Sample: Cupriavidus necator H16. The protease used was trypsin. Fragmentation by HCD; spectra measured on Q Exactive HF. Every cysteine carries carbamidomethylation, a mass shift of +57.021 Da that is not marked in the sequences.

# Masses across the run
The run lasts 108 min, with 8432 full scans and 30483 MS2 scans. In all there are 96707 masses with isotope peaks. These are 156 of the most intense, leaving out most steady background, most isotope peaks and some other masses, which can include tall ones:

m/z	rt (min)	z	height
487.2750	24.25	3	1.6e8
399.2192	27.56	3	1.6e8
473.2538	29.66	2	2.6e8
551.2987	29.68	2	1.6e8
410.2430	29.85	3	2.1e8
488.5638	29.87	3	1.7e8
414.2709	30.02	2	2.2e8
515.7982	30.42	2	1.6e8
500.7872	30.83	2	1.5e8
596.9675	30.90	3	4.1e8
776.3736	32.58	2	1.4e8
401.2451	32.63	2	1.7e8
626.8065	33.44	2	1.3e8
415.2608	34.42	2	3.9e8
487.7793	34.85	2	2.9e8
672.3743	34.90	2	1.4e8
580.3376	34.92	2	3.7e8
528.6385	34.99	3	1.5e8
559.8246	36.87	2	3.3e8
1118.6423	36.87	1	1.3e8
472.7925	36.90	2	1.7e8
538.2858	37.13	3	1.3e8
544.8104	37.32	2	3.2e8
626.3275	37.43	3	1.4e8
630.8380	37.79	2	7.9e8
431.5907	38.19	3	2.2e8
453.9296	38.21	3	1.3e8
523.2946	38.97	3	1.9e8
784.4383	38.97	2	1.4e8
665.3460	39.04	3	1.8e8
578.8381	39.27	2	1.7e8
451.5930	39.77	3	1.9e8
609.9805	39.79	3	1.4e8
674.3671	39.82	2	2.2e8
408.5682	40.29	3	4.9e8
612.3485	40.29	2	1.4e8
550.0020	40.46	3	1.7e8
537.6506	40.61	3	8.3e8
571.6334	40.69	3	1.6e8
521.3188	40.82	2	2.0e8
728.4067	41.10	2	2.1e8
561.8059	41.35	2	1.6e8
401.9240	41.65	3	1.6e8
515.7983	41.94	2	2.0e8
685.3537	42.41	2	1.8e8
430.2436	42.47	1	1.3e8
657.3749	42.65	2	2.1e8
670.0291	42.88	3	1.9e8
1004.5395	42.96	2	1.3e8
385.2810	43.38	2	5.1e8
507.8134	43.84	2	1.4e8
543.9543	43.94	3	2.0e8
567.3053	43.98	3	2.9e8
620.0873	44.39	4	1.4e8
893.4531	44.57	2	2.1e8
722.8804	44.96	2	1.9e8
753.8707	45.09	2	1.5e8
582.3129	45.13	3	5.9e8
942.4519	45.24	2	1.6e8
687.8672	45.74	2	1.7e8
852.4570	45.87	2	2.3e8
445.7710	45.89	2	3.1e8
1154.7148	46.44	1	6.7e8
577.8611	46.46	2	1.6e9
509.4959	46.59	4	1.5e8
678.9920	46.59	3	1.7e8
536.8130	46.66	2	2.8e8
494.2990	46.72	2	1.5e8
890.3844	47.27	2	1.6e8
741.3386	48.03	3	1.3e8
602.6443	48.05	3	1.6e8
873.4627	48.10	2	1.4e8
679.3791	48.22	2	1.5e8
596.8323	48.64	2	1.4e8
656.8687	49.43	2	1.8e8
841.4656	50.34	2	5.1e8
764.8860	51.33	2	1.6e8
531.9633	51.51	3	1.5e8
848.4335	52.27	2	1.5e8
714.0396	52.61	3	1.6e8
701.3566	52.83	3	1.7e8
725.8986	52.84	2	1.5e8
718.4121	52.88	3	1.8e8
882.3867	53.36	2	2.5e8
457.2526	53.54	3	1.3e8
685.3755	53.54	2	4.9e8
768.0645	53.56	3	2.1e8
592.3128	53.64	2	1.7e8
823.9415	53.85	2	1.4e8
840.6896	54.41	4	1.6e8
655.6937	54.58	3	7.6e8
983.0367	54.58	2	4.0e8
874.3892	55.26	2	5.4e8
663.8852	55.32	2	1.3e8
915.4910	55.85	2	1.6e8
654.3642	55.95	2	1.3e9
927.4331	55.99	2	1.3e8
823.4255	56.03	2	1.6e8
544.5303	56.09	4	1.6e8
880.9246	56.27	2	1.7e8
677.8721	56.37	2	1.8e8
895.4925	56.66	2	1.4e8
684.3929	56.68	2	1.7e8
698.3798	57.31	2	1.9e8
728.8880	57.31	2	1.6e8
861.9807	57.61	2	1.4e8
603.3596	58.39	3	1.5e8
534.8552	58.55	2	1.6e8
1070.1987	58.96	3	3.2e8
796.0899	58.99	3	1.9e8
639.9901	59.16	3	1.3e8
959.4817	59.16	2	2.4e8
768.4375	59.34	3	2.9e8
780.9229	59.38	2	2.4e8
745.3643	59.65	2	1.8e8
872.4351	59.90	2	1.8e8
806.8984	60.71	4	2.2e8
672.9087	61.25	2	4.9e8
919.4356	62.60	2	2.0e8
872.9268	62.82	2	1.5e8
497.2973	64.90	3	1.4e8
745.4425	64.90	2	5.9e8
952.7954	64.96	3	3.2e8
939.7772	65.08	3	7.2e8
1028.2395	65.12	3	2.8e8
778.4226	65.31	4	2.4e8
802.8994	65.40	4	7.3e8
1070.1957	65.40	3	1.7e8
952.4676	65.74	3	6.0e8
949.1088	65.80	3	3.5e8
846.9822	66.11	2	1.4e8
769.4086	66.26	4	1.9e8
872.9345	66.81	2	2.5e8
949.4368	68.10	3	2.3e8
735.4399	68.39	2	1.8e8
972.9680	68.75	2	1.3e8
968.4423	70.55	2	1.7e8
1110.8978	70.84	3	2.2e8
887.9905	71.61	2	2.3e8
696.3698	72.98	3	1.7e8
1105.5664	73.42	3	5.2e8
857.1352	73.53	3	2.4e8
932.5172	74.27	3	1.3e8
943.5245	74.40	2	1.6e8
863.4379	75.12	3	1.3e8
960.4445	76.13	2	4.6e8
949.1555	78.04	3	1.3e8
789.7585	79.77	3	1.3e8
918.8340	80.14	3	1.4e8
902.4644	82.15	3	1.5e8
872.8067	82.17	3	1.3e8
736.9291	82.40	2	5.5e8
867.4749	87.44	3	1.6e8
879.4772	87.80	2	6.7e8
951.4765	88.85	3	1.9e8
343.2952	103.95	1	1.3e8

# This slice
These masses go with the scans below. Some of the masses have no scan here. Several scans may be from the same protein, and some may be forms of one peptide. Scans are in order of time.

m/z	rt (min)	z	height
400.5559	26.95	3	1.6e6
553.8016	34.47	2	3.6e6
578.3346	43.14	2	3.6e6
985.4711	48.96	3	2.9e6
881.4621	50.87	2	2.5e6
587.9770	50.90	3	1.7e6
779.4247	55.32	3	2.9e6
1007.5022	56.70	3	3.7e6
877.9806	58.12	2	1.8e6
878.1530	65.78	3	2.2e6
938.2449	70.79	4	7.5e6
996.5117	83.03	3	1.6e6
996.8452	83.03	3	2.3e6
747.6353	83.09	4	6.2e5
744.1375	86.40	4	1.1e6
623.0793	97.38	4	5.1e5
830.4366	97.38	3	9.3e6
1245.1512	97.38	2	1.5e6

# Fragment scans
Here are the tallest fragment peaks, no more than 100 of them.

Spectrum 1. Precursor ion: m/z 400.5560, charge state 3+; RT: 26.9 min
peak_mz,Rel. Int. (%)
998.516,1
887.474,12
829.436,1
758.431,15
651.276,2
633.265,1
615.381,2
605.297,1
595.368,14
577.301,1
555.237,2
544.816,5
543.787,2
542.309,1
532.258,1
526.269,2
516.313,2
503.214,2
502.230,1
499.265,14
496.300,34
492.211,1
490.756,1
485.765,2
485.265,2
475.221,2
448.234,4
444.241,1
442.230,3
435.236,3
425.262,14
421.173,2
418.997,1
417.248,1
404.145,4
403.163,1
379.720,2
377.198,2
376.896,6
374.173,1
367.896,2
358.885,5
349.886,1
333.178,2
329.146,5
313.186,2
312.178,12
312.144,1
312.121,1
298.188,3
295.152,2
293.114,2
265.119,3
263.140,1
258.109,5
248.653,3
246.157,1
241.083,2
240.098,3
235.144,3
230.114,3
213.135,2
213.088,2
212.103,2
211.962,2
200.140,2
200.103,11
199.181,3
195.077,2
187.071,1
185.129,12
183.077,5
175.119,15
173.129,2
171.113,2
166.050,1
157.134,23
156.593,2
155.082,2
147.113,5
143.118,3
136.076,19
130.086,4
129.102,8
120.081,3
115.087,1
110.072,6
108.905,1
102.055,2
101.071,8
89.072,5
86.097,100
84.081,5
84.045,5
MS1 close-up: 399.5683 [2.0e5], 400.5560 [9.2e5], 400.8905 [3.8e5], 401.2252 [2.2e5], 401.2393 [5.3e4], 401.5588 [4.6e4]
ID: LAQEYVALHR
Confidence: confident
Fragment assignments: 175.119 y1 | 312.178 y2 | 156.593 y2(2+) | 425.262 y3 | 213.135 y3(2+) | 496.300 y4 | 248.653 y4(2+) | 595.368 y5 | 298.188 y5(2+) | 758.431 y6 | 379.720 y6(2+) | 887.474 y7 | 444.241 y7(2+) | 543.787 y9(2+) | 185.129 b2 | 313.186 b3 | 442.230 b4 | 605.297 b5 | 295.152 y2-NH3 | 435.236 y7-H2O(2+) | 499.265 y8-H2O(2+) | 157.134 a2 | 577.301 a5 | 143.118 VA-CO internal | 171.113 VA internal | 200.103 AQ internal | 230.114 QE-CO internal | 235.144 YV-CO internal | 240.098 QE-H2O internal | 258.109 QE internal | 263.140 YV internal | 265.119 EY-CO internal | 293.114 EY internal | 329.146 AQE internal | 403.163 QEY-H2O internal | 421.173 QEY internal | 492.211 AQEY internal | 84.045 imm. E-H2O | 86.097 imm. L/I | 101.071 imm. Q | 102.055 imm. E | 110.072 imm. H | 136.076 imm. Y

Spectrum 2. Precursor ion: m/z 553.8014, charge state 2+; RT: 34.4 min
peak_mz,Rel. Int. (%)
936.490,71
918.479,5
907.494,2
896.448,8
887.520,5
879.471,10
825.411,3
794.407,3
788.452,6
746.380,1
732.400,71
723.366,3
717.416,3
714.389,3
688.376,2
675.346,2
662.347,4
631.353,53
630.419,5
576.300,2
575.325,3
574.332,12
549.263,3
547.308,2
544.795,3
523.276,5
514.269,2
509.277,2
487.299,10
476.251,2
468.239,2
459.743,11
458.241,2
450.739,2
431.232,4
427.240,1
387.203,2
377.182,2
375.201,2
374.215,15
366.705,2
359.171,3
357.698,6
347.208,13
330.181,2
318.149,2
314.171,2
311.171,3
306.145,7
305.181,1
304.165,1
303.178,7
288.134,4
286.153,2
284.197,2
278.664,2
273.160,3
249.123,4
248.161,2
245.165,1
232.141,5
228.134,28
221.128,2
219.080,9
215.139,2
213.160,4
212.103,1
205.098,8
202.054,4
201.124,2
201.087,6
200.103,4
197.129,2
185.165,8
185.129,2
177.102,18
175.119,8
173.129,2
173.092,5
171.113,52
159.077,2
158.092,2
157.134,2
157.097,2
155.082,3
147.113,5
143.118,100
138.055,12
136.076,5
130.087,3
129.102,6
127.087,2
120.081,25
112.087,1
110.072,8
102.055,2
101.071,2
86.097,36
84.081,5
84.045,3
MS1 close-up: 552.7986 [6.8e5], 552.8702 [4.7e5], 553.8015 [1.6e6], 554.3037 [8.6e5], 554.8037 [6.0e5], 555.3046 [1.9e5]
ID: AVGFTGSLAAGR
Confidence: confident
Fragment assignments: 175.119 y1 | 232.141 y2 | 303.178 y3 | 374.215 y4 | 487.299 y5 | 574.332 y6 | 631.353 y7 | 732.400 y8 | 366.705 y8(2+) | 879.471 y9 | 936.490 y10 | 171.113 b2 | 228.134 b3 | 375.201 b4 | 476.251 b5 | 158.092 y1-NH3 | 286.153 y3-NH3 | 278.664 y6-H2O(2+) | 714.389 y8-H2O | 357.698 y8-H2O(2+) | 431.232 y9-H2O(2+) | 918.479 y10-H2O | 459.743 y10-H2O(2+) | 509.277 y11-H2O(2+) | 458.241 b5-H2O | 143.118 a2 | 347.208 a4 | 544.795 parent-H2O(2+) | 129.102 VG-CO internal | 157.097 VG internal | 157.134 LA-CO internal | 159.077 TG internal | 173.129 SL-CO internal | 177.102 GF-CO internal | 185.129 LA internal | 200.103 AAG internal | 201.124 SL internal | 205.098 GF internal | 221.128 FT-CO internal | 249.123 FT internal | 288.134 GFT-H2O internal | 304.165 VGF internal | 306.145 GFT internal | 86.097 imm. L/I | 112.087 imm. R-NH3 | 120.081 imm. F

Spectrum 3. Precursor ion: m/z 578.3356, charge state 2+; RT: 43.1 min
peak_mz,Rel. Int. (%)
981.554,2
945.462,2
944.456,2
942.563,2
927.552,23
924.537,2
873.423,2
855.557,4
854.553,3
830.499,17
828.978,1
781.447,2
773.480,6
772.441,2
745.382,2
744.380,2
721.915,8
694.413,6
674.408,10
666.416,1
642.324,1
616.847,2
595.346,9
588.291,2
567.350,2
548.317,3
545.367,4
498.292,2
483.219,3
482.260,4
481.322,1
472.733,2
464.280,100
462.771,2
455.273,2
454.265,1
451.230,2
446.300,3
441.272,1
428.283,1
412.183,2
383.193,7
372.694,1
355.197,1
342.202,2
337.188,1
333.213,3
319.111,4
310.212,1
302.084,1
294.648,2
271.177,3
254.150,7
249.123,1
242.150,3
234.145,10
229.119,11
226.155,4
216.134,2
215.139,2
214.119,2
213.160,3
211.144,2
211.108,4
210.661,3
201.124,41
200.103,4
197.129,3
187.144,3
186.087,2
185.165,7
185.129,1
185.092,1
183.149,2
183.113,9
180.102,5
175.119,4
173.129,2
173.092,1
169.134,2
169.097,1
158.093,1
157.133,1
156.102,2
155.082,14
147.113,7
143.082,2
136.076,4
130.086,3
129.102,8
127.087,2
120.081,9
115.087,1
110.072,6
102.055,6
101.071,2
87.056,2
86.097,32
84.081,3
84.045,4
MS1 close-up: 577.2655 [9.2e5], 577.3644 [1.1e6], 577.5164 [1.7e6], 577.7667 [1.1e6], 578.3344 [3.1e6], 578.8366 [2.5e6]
ID: EVPGVEVLVSK
Confidence: confident
Fragment assignments: 147.113 y1 | 234.145 y2 | 333.213 y3 | 446.300 y4 | 545.367 y5 | 674.408 y6 | 773.480 y7 | 830.499 y8 | 927.552 y9 | 464.280 y9(2+) | 229.119 b2 | 383.193 b4 | 482.260 b5 | 129.102 y1-H2O | 130.086 y1-NH3 | 216.134 y2-H2O | 428.283 y4-H2O | 455.273 y9-H2O(2+) | 211.108 b2-H2O | 102.055 a1 | 201.124 a2 | 355.197 a4 | 454.265 a5 | 127.087 PG-CO internal | 155.082 PG internal | 169.134 VP-CO internal | 185.165 VL-CO internal | 197.129 VP internal | 213.160 VL internal | 254.150 VPG internal | 342.202 EVL internal | 441.272 VEVL internal | 595.346 PGVEVL internal | 84.045 imm. E-H2O | 84.081 imm. K-NH3 | 86.097 imm. L/I

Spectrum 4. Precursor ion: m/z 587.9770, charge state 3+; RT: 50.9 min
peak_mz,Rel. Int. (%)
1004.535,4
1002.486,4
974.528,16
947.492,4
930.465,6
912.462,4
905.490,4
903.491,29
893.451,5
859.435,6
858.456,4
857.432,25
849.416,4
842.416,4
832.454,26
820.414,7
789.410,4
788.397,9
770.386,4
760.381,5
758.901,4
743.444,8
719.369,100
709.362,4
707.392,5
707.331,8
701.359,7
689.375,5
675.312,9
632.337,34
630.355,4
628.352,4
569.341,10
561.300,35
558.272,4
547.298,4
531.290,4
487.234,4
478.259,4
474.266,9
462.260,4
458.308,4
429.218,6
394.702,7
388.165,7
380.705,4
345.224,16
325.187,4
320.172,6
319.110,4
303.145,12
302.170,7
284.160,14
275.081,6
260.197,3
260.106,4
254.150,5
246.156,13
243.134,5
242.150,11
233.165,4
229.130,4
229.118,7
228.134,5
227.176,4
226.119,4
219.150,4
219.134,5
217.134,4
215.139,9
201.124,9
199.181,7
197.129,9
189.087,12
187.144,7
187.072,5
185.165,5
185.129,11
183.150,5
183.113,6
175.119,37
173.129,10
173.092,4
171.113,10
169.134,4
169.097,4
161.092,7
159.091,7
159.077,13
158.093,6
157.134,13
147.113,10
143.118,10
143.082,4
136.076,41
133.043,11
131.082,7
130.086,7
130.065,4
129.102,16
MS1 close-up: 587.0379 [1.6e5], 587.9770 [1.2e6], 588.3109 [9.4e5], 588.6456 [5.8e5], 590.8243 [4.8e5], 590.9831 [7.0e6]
ID: STIVCNLAAISASEGLR
Confidence: confident
Fragment assignments: 175.119 y1 | 345.224 y3 | 474.266 y4 | 561.300 y5 | 632.337 y6 | 719.369 y7 | 832.454 y8 | 903.491 y9 | 974.528 y10 | 189.087 b2 | 302.170 b3 | 675.312 b6 | 788.397 b7 | 859.435 b8 | 930.465 b9 | 158.093 y1-NH3 | 701.359 y7-H2O | 284.160 b3-H2O | 770.386 b7-H2O | 842.416 b8-NH3 | 912.462 b9-H2O | 161.092 a2 | 131.082 SA-CO internal | 143.082 AA internal | 157.134 LA-CO internal | 159.077 SA internal | 173.129 IS-CO internal | 183.113 IS-H2O internal | 185.129 LA internal | 187.072 EG internal | 187.144 TI-CO internal | 197.129 TI-H2O internal | 201.124 IS internal | 215.139 TI internal | 228.134 NL internal | 260.106 VC internal | 275.081 CN internal | 388.165 CNL internal | 487.234 IVCN internal | 133.043 imm. C(cam)
Apparently also in the isolation window: GIALLCAGFPR (2+, m/z 587.82): 171.113 b2 | 242.150 b3 | 547.298 y5 | 628.352 b6 | 707.331 y6 | 820.414 y7 | 1004.535 y9

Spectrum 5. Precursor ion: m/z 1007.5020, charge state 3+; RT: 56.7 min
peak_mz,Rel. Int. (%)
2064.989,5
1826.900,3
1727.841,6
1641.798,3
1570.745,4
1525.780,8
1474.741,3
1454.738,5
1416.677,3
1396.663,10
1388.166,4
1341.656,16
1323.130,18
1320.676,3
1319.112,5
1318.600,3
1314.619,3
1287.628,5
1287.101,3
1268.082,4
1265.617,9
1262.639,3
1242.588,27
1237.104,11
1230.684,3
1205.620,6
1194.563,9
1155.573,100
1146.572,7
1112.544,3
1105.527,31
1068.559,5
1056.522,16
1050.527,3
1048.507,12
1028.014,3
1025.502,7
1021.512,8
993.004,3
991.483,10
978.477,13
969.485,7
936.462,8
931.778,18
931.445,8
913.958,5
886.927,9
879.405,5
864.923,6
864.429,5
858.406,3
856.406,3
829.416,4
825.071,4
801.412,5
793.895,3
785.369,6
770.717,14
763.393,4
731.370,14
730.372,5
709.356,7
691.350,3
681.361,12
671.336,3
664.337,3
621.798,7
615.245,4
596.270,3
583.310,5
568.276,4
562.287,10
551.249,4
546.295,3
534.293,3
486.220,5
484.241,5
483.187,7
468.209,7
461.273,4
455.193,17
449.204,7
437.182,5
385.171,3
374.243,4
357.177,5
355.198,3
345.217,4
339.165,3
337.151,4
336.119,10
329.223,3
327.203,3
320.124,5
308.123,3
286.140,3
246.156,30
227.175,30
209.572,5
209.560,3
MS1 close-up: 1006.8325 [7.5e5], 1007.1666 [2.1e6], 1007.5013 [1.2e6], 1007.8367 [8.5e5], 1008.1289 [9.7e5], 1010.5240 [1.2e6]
ID: LLFN[Deamidated]GYPTGVEVSDAIVHGGPYPATTDAR picked at isotope +2
Confidence: fairly confident
Fragment assignments: 246.156 y2 | 731.370 y7 | 991.483 y9 | 1048.507 y10 | 1105.527 y11 | 1242.588 y12 | 621.798 y12(2+) | 1341.656 y13 | 671.336 y13(2+) | 1454.738 y14 | 1525.780 y15 | 763.393 y15(2+) | 1727.841 y17 | 864.429 y17(2+) | 1826.900 y18 | 913.958 y18(2+) | 978.477 y19(2+) | 1028.014 y20(2+) | 1056.522 y21(2+) | 1155.573 y23(2+) | 1237.104 y24(2+) | 1265.617 y25(2+) | 1323.130 y26(2+) | 1396.663 y27(2+) | 931.445 y27(3+) | 227.175 b2 | 374.243 b3 | 546.295 b5 | 709.356 b6 | 1146.572 y23-H2O(2+) | 1314.619 y26-NH3(2+) | 691.350 b6-H2O | 681.361 a6 | 286.140 GVE internal | 320.124 FN[Deamidated]G internal | 336.119 N[Deamidated]GY internal | 355.198 PTGV internal | 483.187 FN[Deamidated]GY internal | 484.241 PTGVE internal | 486.220 PATTD internal | 583.310 PTGVEV internal | 864.923 y17(2+) iso1 | 931.778 y27(3+) iso1

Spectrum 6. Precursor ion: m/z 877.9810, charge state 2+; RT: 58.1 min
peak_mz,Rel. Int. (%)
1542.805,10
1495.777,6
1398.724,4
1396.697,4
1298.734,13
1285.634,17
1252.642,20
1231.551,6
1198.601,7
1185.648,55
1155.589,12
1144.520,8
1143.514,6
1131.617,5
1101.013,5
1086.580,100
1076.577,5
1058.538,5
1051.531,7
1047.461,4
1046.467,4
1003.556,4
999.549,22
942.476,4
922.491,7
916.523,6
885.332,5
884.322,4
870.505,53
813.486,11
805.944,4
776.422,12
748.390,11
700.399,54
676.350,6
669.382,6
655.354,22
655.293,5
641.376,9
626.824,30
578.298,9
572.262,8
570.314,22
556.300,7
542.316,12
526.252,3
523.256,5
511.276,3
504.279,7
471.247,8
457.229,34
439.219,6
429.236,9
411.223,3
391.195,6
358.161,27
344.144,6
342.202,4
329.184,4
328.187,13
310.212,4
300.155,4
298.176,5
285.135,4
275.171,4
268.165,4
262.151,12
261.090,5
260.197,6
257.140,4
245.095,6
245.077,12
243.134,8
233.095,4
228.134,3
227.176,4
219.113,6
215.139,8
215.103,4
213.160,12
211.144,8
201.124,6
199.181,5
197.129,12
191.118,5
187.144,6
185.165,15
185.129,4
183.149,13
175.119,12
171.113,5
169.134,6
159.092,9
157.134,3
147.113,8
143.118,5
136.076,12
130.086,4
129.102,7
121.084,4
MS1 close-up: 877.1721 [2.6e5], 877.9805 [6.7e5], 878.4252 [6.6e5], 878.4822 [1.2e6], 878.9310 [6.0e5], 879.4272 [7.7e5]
ID: LVDELVSEGLPVLESR
Confidence: confident
Fragment assignments: 175.119 y1 | 262.151 y2 | 391.195 y3 | 504.279 y4 | 700.399 y6 | 813.486 y7 | 870.505 y8 | 999.549 y9 | 1086.580 y10 | 1185.648 y11 | 1298.734 y12 | 1542.805 y14 | 213.160 b2 | 328.187 b3 | 457.229 b4 | 570.314 b5 | 669.382 b6 | 942.476 b9 | 439.219 b4-H2O | 185.165 a2 | 429.236 a4 | 542.316 a5 | 143.118 GL-CO internal | 169.134 PV-CO internal | 171.113 GL internal | 183.149 LP-CO internal | 197.129 PV internal | 211.144 LP internal | 215.103 VD internal | 215.139 EL-CO internal | 243.134 EL internal | 245.077 DE internal | 268.165 GLP internal | 300.155 EGL internal | 310.212 LPV internal | 342.202 ELV internal | 344.144 VDE internal | 358.161 DEL internal

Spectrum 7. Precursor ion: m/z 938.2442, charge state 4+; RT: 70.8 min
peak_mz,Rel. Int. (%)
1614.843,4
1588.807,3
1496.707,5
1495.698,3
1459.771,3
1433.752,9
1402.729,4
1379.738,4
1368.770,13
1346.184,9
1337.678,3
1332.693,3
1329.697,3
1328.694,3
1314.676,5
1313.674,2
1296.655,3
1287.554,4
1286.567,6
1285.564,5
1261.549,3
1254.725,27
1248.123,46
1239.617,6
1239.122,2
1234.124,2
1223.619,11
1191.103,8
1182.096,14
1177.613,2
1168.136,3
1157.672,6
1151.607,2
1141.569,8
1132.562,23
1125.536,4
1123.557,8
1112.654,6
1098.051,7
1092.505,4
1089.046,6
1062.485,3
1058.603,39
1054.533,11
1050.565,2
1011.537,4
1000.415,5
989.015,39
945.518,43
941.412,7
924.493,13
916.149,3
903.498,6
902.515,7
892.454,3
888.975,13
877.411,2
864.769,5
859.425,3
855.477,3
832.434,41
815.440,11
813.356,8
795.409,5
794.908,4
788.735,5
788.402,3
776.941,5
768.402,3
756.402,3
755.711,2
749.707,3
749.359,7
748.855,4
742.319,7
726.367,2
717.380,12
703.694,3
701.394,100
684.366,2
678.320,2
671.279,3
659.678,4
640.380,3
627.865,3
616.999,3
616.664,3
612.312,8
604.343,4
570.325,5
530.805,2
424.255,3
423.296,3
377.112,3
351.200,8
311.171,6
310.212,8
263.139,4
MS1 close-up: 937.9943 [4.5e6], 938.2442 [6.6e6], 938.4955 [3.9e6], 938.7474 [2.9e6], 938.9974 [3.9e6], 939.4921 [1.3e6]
ID: ALFDLAHSRPDPIPVFAEMSSVNPVILMPSALSAR picked at isotope +1
Confidence: confident
Fragment assignments: 604.343 y6 | 701.394 y7 | 351.200 y7(2+) | 832.434 y8 | 945.518 y9 | 1058.603 y10 | 1157.672 y11 | 1254.725 y12 | 627.865 y12(2+) | 1368.770 y13 | 768.402 b7 | 1011.537 b9 | 1223.619 b11 | 612.312 b11(2+) | 1433.752 b13 | 717.380 b13(2+) | 815.440 b15(2+) | 888.975 b16(2+) | 924.493 b17(2+) | 616.664 b17(3+) | 989.015 b18(2+) | 659.678 b18(3+) | 1054.533 b19(2+) | 1098.051 b20(2+) | 1141.569 b21(2+) | 1191.103 b22(2+) | 1248.123 b23(2+) | 1296.655 b24(2+) | 864.769 b24(3+) | 1346.184 b25(2+) | 1402.729 b26(2+) | 684.366 y7-NH3 | 1089.046 b20-H2O(2+) | 1132.562 b21-H2O(2+) | 1182.096 b22-H2O(2+) | 1239.122 b23-H2O(2+) | 1239.617 b23-NH3(2+) | 1337.678 b25-NH3(2+) | 310.212 IPV internal | 311.171 VNP internal | 423.296 PVIL internal | 424.255 NPVI internal | 616.999 b17(3+) iso1

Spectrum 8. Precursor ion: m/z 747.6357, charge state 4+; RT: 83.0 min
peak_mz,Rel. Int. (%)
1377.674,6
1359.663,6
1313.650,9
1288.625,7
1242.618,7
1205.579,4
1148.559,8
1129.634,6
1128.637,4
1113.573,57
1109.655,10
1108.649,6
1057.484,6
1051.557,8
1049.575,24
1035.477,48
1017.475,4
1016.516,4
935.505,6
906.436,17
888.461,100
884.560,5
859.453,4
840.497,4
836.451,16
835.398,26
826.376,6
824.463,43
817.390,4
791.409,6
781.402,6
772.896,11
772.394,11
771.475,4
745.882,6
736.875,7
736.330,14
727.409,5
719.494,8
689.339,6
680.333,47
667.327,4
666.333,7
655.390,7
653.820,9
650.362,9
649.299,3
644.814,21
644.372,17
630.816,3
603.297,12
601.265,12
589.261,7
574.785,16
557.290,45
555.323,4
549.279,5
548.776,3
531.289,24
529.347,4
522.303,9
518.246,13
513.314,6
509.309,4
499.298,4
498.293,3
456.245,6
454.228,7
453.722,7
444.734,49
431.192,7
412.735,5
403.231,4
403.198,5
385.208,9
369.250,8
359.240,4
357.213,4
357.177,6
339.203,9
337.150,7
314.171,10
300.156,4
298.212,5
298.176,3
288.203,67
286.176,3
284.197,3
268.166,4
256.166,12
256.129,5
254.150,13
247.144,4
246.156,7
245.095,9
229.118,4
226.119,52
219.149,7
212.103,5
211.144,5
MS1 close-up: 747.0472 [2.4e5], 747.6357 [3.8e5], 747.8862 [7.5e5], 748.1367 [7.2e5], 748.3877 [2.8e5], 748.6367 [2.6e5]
ID: SPAFDAFVAELGTALALAEPQPM[Oxidation]LGADIR
Confidence: fairly confident
Fragment assignments: 288.203 y2 | 403.231 y3 | 531.289 y5 | 644.372 y6 | 791.409 y7 | 888.461 y8 | 444.734 y8(2+) | 1016.516 y9 | 1113.573 y10 | 557.290 y10(2+) | 1242.618 y11 | 1313.650 y12 | 256.129 b3 | 403.198 b4 | 589.261 b6 | 736.330 b7 | 835.398 b8 | 906.436 b9 | 1035.477 b10 | 1148.559 b11 | 1205.579 b12 | 1377.674 b14 | 727.409 y7-CH4SO | 824.463 y8-CH4SO | 412.735 y8-CH4SO(2+) | 1049.575 y10-CH4SO | 548.776 y10-NH3(2+) | 817.390 b8-H2O | 1017.475 b10-H2O | 1288.625 b13-H2O | 1359.663 b14-H2O | 219.149 FV-CO internal | 226.119 PQ internal | 229.118 DI internal | 245.095 PM[Oxidation] internal | 247.144 FV internal | 256.166 ALA internal | 268.166 TAL-H2O internal | 286.176 TAL internal | 298.212 LAL internal | 300.156 VAE internal | 314.171 AEL internal | 357.177 LGAD internal | 357.213 TALA internal | 369.250 ALAL internal | 385.208 ALAE internal | 431.192 PAFD internal | 601.265 PM[Oxidation]LGAD internal | 649.299 PAFDAF internal

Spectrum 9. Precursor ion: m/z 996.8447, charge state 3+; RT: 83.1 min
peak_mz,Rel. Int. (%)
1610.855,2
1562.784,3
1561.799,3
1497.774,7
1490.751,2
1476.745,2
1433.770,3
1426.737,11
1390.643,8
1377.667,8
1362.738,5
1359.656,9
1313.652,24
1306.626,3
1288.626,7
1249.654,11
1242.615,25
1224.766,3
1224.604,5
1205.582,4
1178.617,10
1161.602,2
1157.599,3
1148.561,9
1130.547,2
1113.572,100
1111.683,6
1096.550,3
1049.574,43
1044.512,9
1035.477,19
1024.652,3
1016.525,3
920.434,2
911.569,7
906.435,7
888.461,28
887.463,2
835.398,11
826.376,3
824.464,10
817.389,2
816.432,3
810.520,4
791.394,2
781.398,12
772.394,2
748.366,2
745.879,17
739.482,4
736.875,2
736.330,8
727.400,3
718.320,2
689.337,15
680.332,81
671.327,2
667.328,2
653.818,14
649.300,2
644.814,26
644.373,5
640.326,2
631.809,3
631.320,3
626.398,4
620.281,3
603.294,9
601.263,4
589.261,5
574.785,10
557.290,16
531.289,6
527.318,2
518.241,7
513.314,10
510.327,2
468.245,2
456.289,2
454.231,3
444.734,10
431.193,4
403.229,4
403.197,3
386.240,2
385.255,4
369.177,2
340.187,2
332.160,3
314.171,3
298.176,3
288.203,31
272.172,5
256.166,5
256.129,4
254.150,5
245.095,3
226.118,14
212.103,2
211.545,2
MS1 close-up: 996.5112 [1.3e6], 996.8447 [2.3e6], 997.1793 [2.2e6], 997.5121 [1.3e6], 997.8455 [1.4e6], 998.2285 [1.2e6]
ID: SPAFDAFVAELGTALALAEPQPM[Oxidation]LGADIR picked at isotope +1
Confidence: fairly confident
Other candidates: PSAFDAFVAELGTALALAEPQPM[Oxidation]LGADIR picked at isotope +1 - doubtful
The order of two neighbouring residues is in doubt.
Fragment assignments (best match): 288.203 y2 | 403.229 y3 | 531.289 y5 | 644.373 y6 | 888.461 y8 | 444.734 y8(2+) | 1016.525 y9 | 1113.572 y10 | 557.290 y10(2+) | 1242.615 y11 | 1313.652 y12 | 1426.737 y13 | 1497.774 y14 | 1610.855 y15 | 256.129 b3 | 403.197 b4 | 589.261 b6 | 736.330 b7 | 835.398 b8 | 906.435 b9 | 1035.477 b10 | 1148.561 b11 | 1205.582 b12 | 1306.626 b13 | 1377.667 b14 | 1490.751 b15 | 1561.799 b16 | 824.464 y8-CH4SO | 1049.574 y10-CH4SO | 1096.550 y10-NH3 | 1178.617 y11-CH4SO | 1224.604 y11-H2O | 1249.654 y12-CH4SO | 1362.738 y13-CH4SO | 1433.770 y14-CH4SO | 718.320 b7-H2O | 817.389 b8-H2O | 1130.547 b11-H2O | 1288.626 b13-H2O | 1359.656 b14-H2O | 226.118 PQ internal | 245.095 PM[Oxidation] internal | 256.166 ALA internal | 314.171 AEL internal | 431.193 PAFD internal | 601.263 PM[Oxidation]LGAD internal | 649.300 PAFDAF internal

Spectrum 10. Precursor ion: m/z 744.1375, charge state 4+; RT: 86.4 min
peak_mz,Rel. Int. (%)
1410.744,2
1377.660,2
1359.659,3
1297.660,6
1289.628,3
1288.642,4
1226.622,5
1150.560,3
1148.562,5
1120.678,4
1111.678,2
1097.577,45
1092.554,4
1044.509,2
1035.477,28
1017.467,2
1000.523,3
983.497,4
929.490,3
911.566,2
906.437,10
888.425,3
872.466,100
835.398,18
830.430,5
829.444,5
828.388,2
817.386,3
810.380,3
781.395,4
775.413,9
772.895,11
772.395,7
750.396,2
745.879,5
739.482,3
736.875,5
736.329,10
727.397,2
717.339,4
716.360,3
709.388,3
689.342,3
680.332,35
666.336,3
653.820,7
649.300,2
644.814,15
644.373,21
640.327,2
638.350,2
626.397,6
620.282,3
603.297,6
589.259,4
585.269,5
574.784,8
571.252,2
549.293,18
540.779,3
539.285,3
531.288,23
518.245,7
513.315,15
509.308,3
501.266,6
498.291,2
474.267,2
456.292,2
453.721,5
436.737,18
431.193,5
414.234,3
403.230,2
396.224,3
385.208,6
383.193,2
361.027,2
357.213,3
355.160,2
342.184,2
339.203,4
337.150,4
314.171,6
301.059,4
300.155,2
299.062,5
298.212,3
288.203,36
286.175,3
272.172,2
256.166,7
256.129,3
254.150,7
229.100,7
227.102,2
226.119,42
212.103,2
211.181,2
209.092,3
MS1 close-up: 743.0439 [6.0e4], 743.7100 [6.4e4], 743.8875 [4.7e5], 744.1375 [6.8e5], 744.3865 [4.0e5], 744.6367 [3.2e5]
ID: SPAFDAFVAELGTALALAEPQPMLGADIR picked at isotope +2
Confidence: confident
Fragment assignments: 288.203 y2 | 403.230 y3 | 474.267 y4 | 531.288 y5 | 644.373 y6 | 775.413 y7 | 872.466 y8 | 436.737 y8(2+) | 1000.523 y9 | 1097.577 y10 | 549.293 y10(2+) | 1226.622 y11 | 1297.660 y12 | 1410.744 y13 | 256.129 b3 | 589.259 b6 | 736.329 b7 | 835.398 b8 | 906.437 b9 | 1035.477 b10 | 1148.562 b11 | 1377.660 b14 | 983.497 y9-NH3 | 540.779 y10-NH3(2+) | 640.327 y12-H2O(2+) | 571.252 b6-H2O | 817.386 b8-H2O | 888.425 b9-H2O | 1017.467 b10-H2O | 1359.659 b14-H2O | 209.092 EP-H2O internal | 226.119 PQ internal | 227.102 EP internal | 229.100 PM internal | 256.166 ALA internal | 286.175 TAL internal | 298.212 LAL internal | 300.155 VAE internal | 314.171 AEL internal | 337.150 EPQ-H2O internal | 342.184 PML internal | 355.160 EPQ internal | 357.213 TALA internal | 385.208 ALAE internal | 431.193 PAFD internal | 585.269 PMLGAD internal | 649.300 PAFDAF internal

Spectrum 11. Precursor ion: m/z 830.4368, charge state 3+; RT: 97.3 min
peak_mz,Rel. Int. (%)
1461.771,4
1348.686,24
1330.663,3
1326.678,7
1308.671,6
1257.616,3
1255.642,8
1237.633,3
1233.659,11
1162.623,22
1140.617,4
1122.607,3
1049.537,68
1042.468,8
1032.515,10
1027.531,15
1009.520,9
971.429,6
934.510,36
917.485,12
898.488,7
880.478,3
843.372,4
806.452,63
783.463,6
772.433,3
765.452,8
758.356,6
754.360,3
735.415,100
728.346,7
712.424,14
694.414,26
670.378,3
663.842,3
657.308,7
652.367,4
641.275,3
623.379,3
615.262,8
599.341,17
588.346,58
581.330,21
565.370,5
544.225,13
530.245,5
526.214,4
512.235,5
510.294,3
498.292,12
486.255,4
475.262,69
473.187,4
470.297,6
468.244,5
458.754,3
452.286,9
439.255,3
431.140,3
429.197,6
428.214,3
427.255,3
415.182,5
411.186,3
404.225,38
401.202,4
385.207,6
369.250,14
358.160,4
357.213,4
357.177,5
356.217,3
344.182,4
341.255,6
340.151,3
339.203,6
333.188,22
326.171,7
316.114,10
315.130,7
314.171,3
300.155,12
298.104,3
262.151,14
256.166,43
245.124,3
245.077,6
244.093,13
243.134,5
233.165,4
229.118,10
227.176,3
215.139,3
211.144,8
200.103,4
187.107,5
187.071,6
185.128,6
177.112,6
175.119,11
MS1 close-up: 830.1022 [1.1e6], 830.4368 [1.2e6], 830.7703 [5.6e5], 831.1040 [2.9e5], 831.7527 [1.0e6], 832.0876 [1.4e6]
ID: AALLETIADEIDALDQAFIAAASR picked at isotope +1
Confidence: confident
Fragment assignments: 175.119 y1 | 262.151 y2 | 333.188 y3 | 404.225 y4 | 475.262 y5 | 588.346 y6 | 735.415 y7 | 806.452 y8 | 934.510 y9 | 1049.537 y10 | 1162.623 y11 | 1233.659 y12 | 1348.686 y13 | 1461.771 y14 | 256.166 b3 | 369.250 b4 | 498.292 b5 | 599.341 b6 | 712.424 b7 | 783.463 b8 | 898.488 b9 | 1027.531 b10 | 1140.617 b11 | 1255.642 b12 | 1326.678 b13 | 245.124 y2-NH3 | 917.485 y9-NH3 | 458.754 y9-H2O(2+) | 1032.515 y10-NH3 | 1330.663 y13-H2O | 581.330 b6-H2O | 694.414 b7-H2O | 765.452 b8-H2O | 880.478 b9-H2O | 1009.520 b10-H2O | 1122.607 b11-H2O | 1237.633 b12-H2O | 1308.671 b13-H2O | 341.255 a4 | 470.297 a5 | 185.128 AL internal | 187.071 AD internal | 200.103 QA internal | 215.139 TI internal | 227.176 LL internal | 229.118 ID internal | 243.134 LE internal | 244.093 DQ internal | 245.077 DE internal | 298.104 ADE-H2O internal | 300.155 IAD internal | 315.130 DQA internal | 316.114 ADE internal | 326.171 LET-H2O internal | 340.151 DEI-H2O internal | 344.182 LET internal | 356.217 LLE internal | 357.177 LDQ internal | 358.160 DEI internal | 401.202 TIAD internal | 415.182 DALD internal | 427.255 ALLE internal | 428.214 ALDQ internal | 429.197 IADE internal | 473.187 DEID internal

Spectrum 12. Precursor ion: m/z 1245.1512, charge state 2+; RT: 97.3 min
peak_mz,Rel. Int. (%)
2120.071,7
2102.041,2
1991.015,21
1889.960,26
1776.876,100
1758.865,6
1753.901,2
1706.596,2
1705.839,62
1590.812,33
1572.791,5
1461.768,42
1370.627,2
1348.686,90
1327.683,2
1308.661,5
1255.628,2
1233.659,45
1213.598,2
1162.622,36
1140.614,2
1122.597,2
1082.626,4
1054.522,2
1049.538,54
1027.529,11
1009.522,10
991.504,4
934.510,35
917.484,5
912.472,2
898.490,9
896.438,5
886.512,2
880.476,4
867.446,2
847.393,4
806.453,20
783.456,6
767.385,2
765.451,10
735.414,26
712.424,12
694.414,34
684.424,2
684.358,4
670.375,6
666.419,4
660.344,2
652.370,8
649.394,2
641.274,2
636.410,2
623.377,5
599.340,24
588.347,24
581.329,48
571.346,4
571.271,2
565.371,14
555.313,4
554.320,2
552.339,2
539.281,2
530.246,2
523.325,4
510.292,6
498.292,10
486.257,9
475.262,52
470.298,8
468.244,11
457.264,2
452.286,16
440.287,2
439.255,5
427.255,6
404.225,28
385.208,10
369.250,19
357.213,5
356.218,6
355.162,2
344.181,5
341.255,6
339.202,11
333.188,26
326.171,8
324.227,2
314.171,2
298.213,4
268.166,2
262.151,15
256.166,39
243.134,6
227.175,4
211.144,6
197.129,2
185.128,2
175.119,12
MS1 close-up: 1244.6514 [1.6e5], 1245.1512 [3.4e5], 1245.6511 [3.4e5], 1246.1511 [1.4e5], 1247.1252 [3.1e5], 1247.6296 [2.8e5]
ID: AALLETIADEIDALDQAFIAAASR picked at isotope +1
Confidence: confident
Fragment assignments: 175.119 y1 | 262.151 y2 | 333.188 y3 | 404.225 y4 | 475.262 y5 | 588.347 y6 | 735.414 y7 | 806.453 y8 | 934.510 y9 | 1049.538 y10 | 1162.622 y11 | 1233.659 y12 | 1348.686 y13 | 1461.768 y14 | 1590.812 y15 | 1705.839 y16 | 1776.876 y17 | 1889.960 y18 | 1991.015 y19 | 256.166 b3 | 369.250 b4 | 498.292 b5 | 599.340 b6 | 712.424 b7 | 783.456 b8 | 898.490 b9 | 1027.529 b10 | 1140.614 b11 | 1753.901 b17 | 917.484 y9-NH3 | 1572.791 y15-H2O | 1758.865 y17-H2O | 2102.041 y20-H2O | 581.329 b6-H2O | 694.414 b7-H2O | 765.451 b8-H2O | 880.476 b9-H2O | 1009.522 b10-H2O | 1122.597 b11-H2O | 1308.661 b13-H2O | 341.255 a4 | 470.298 a5 | 571.346 a6 | 684.424 a7 | 185.128 AL internal | 227.175 LL internal | 243.134 LE internal | 298.213 ALL internal | 326.171 LET-H2O internal | 344.181 LET internal | 356.218 LLE internal | 427.255 ALLE internal | 457.264 LLET internal

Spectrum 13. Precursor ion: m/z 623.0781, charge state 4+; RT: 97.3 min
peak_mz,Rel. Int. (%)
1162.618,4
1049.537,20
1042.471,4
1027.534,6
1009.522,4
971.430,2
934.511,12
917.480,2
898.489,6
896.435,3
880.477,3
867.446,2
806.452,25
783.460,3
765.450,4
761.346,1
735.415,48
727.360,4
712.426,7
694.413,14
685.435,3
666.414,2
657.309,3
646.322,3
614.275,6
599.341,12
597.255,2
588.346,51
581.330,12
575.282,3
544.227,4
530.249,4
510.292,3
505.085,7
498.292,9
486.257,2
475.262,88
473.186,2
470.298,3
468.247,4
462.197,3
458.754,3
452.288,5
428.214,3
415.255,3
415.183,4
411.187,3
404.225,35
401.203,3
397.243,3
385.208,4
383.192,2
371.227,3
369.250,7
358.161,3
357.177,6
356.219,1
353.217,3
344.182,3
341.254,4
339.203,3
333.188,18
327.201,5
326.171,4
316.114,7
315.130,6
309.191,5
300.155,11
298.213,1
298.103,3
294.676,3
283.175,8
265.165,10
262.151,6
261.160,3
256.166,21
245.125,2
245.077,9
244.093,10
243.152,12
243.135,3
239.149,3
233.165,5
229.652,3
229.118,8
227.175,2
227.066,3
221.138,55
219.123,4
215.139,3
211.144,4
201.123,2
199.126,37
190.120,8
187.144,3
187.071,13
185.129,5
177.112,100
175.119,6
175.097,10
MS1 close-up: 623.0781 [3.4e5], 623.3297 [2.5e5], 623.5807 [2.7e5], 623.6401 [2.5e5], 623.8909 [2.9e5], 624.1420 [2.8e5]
ID: AALLETIADEIDALDQAFIAAASR picked at isotope +1
Confidence: confident
Fragment assignments: 175.119 y1 | 262.151 y2 | 333.188 y3 | 404.225 y4 | 475.262 y5 | 588.346 y6 | 294.676 y6(2+) | 735.415 y7 | 806.452 y8 | 934.511 y9 | 1049.537 y10 | 1162.618 y11 | 256.166 b3 | 369.250 b4 | 498.292 b5 | 599.341 b6 | 712.426 b7 | 783.460 b8 | 898.489 b9 | 1027.534 b10 | 245.125 y2-NH3 | 917.480 y9-NH3 | 458.754 y9-H2O(2+) | 581.330 b6-H2O | 694.413 b7-H2O | 765.450 b8-H2O | 880.477 b9-H2O | 1009.522 b10-H2O | 341.254 a4 | 470.298 a5 | 185.129 AL internal | 187.071 AD internal | 187.144 TI-CO internal | 201.123 ID-CO internal | 215.139 TI internal | 227.066 DE-H2O internal | 227.175 LL internal | 229.118 ID internal | 233.165 FI-CO internal | 243.135 LE internal | 244.093 DQ internal | 245.077 DE internal | 261.160 FI internal | 298.103 ADE-H2O internal | 298.213 ALL internal | 300.155 IAD internal | 315.130 DQA internal | 316.114 ADE internal | 326.171 LET-H2O internal | 327.201 IAAA internal | 344.182 LET internal | 356.219 LLE internal | 357.177 LDQ internal | 358.161 DEI internal | 401.203 TIAD internal | 415.183 DALD internal | 428.214 ALDQ internal | 462.197 DQAF internal | 473.186 DEID internal

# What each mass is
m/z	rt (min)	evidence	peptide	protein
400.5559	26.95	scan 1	LAQEYVALHR	ATPase involved in chromosome partitioning (Q0JZL0)
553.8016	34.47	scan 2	AVGFTGSLAAGR	Aldehyde dehydrogenase (NADP(+)) (Q0K4F2)
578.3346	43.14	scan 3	EVPGVEVLVSK	Aldehyde dehydrogenase (NADP(+)) (Q0K4F2)
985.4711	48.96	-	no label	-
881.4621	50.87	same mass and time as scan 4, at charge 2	STIVCNLAAISASEGLR	ATPase involved in chromosome partitioning (Q0JZL0)
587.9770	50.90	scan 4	STIVCNLAAISASEGLR	ATPase involved in chromosome partitioning (Q0JZL0)
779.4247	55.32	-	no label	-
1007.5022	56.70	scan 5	LLFN[Deamidated]GYPTGVEVSDAIVHGGPYPATTDAR picked at isotope +2	Aldehyde dehydrogenase (NADP(+)) (Q0K4F2)
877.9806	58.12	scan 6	LVDELVSEGLPVLESR	ATPase involved in chromosome partitioning (Q0JZL0)
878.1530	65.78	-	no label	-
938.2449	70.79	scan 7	ALFDLAHSRPDPIPVFAEMSSVNPVILMPSALSAR picked at isotope +1	Aldehyde dehydrogenase (NADP(+)) (Q0K4F2)
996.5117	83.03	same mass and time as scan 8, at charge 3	SPAFDAFVAELGTALALAEPQPM[Oxidation]LGADIR	Aldehyde dehydrogenase (NADP(+)) (Q0K4F2)
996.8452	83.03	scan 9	SPAFDAFVAELGTALALAEPQPM[Oxidation]LGADIR picked at isotope +1	Aldehyde dehydrogenase (NADP(+)) (Q0K4F2)
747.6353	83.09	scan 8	SPAFDAFVAELGTALALAEPQPM[Oxidation]LGADIR	Aldehyde dehydrogenase (NADP(+)) (Q0K4F2)
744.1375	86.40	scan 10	SPAFDAFVAELGTALALAEPQPMLGADIR picked at isotope +2	Aldehyde dehydrogenase (NADP(+)) (Q0K4F2)
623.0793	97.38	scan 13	AALLETIADEIDALDQAFIAAASR picked at isotope +1	Aldehyde dehydrogenase (NADP(+)) (Q0K4F2)
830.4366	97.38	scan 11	AALLETIADEIDALDQAFIAAASR picked at isotope +1	Aldehyde dehydrogenase (NADP(+)) (Q0K4F2)
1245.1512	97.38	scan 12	AALLETIADEIDALDQAFIAAASR picked at isotope +1	Aldehyde dehydrogenase (NADP(+)) (Q0K4F2)

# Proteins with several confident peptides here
- Scans 1, 4 and 6: 3 peptides of ATPase involved in chromosome partitioning (H16_B2032, Q0JZL0). These scans cover residues 15-31, 201-216 and 242-251 of its 255 residues.
- Scans 2, 3, 5, 7, 8, 9, 10, 11, 12 and 13: 6 peptides of Aldehyde dehydrogenase (NADP(+)) (H16_B0322, Q0K4F2). These scans cover residues 66-89, 234-280, 311-339, 351-361 and 445-473 of its 534 residues.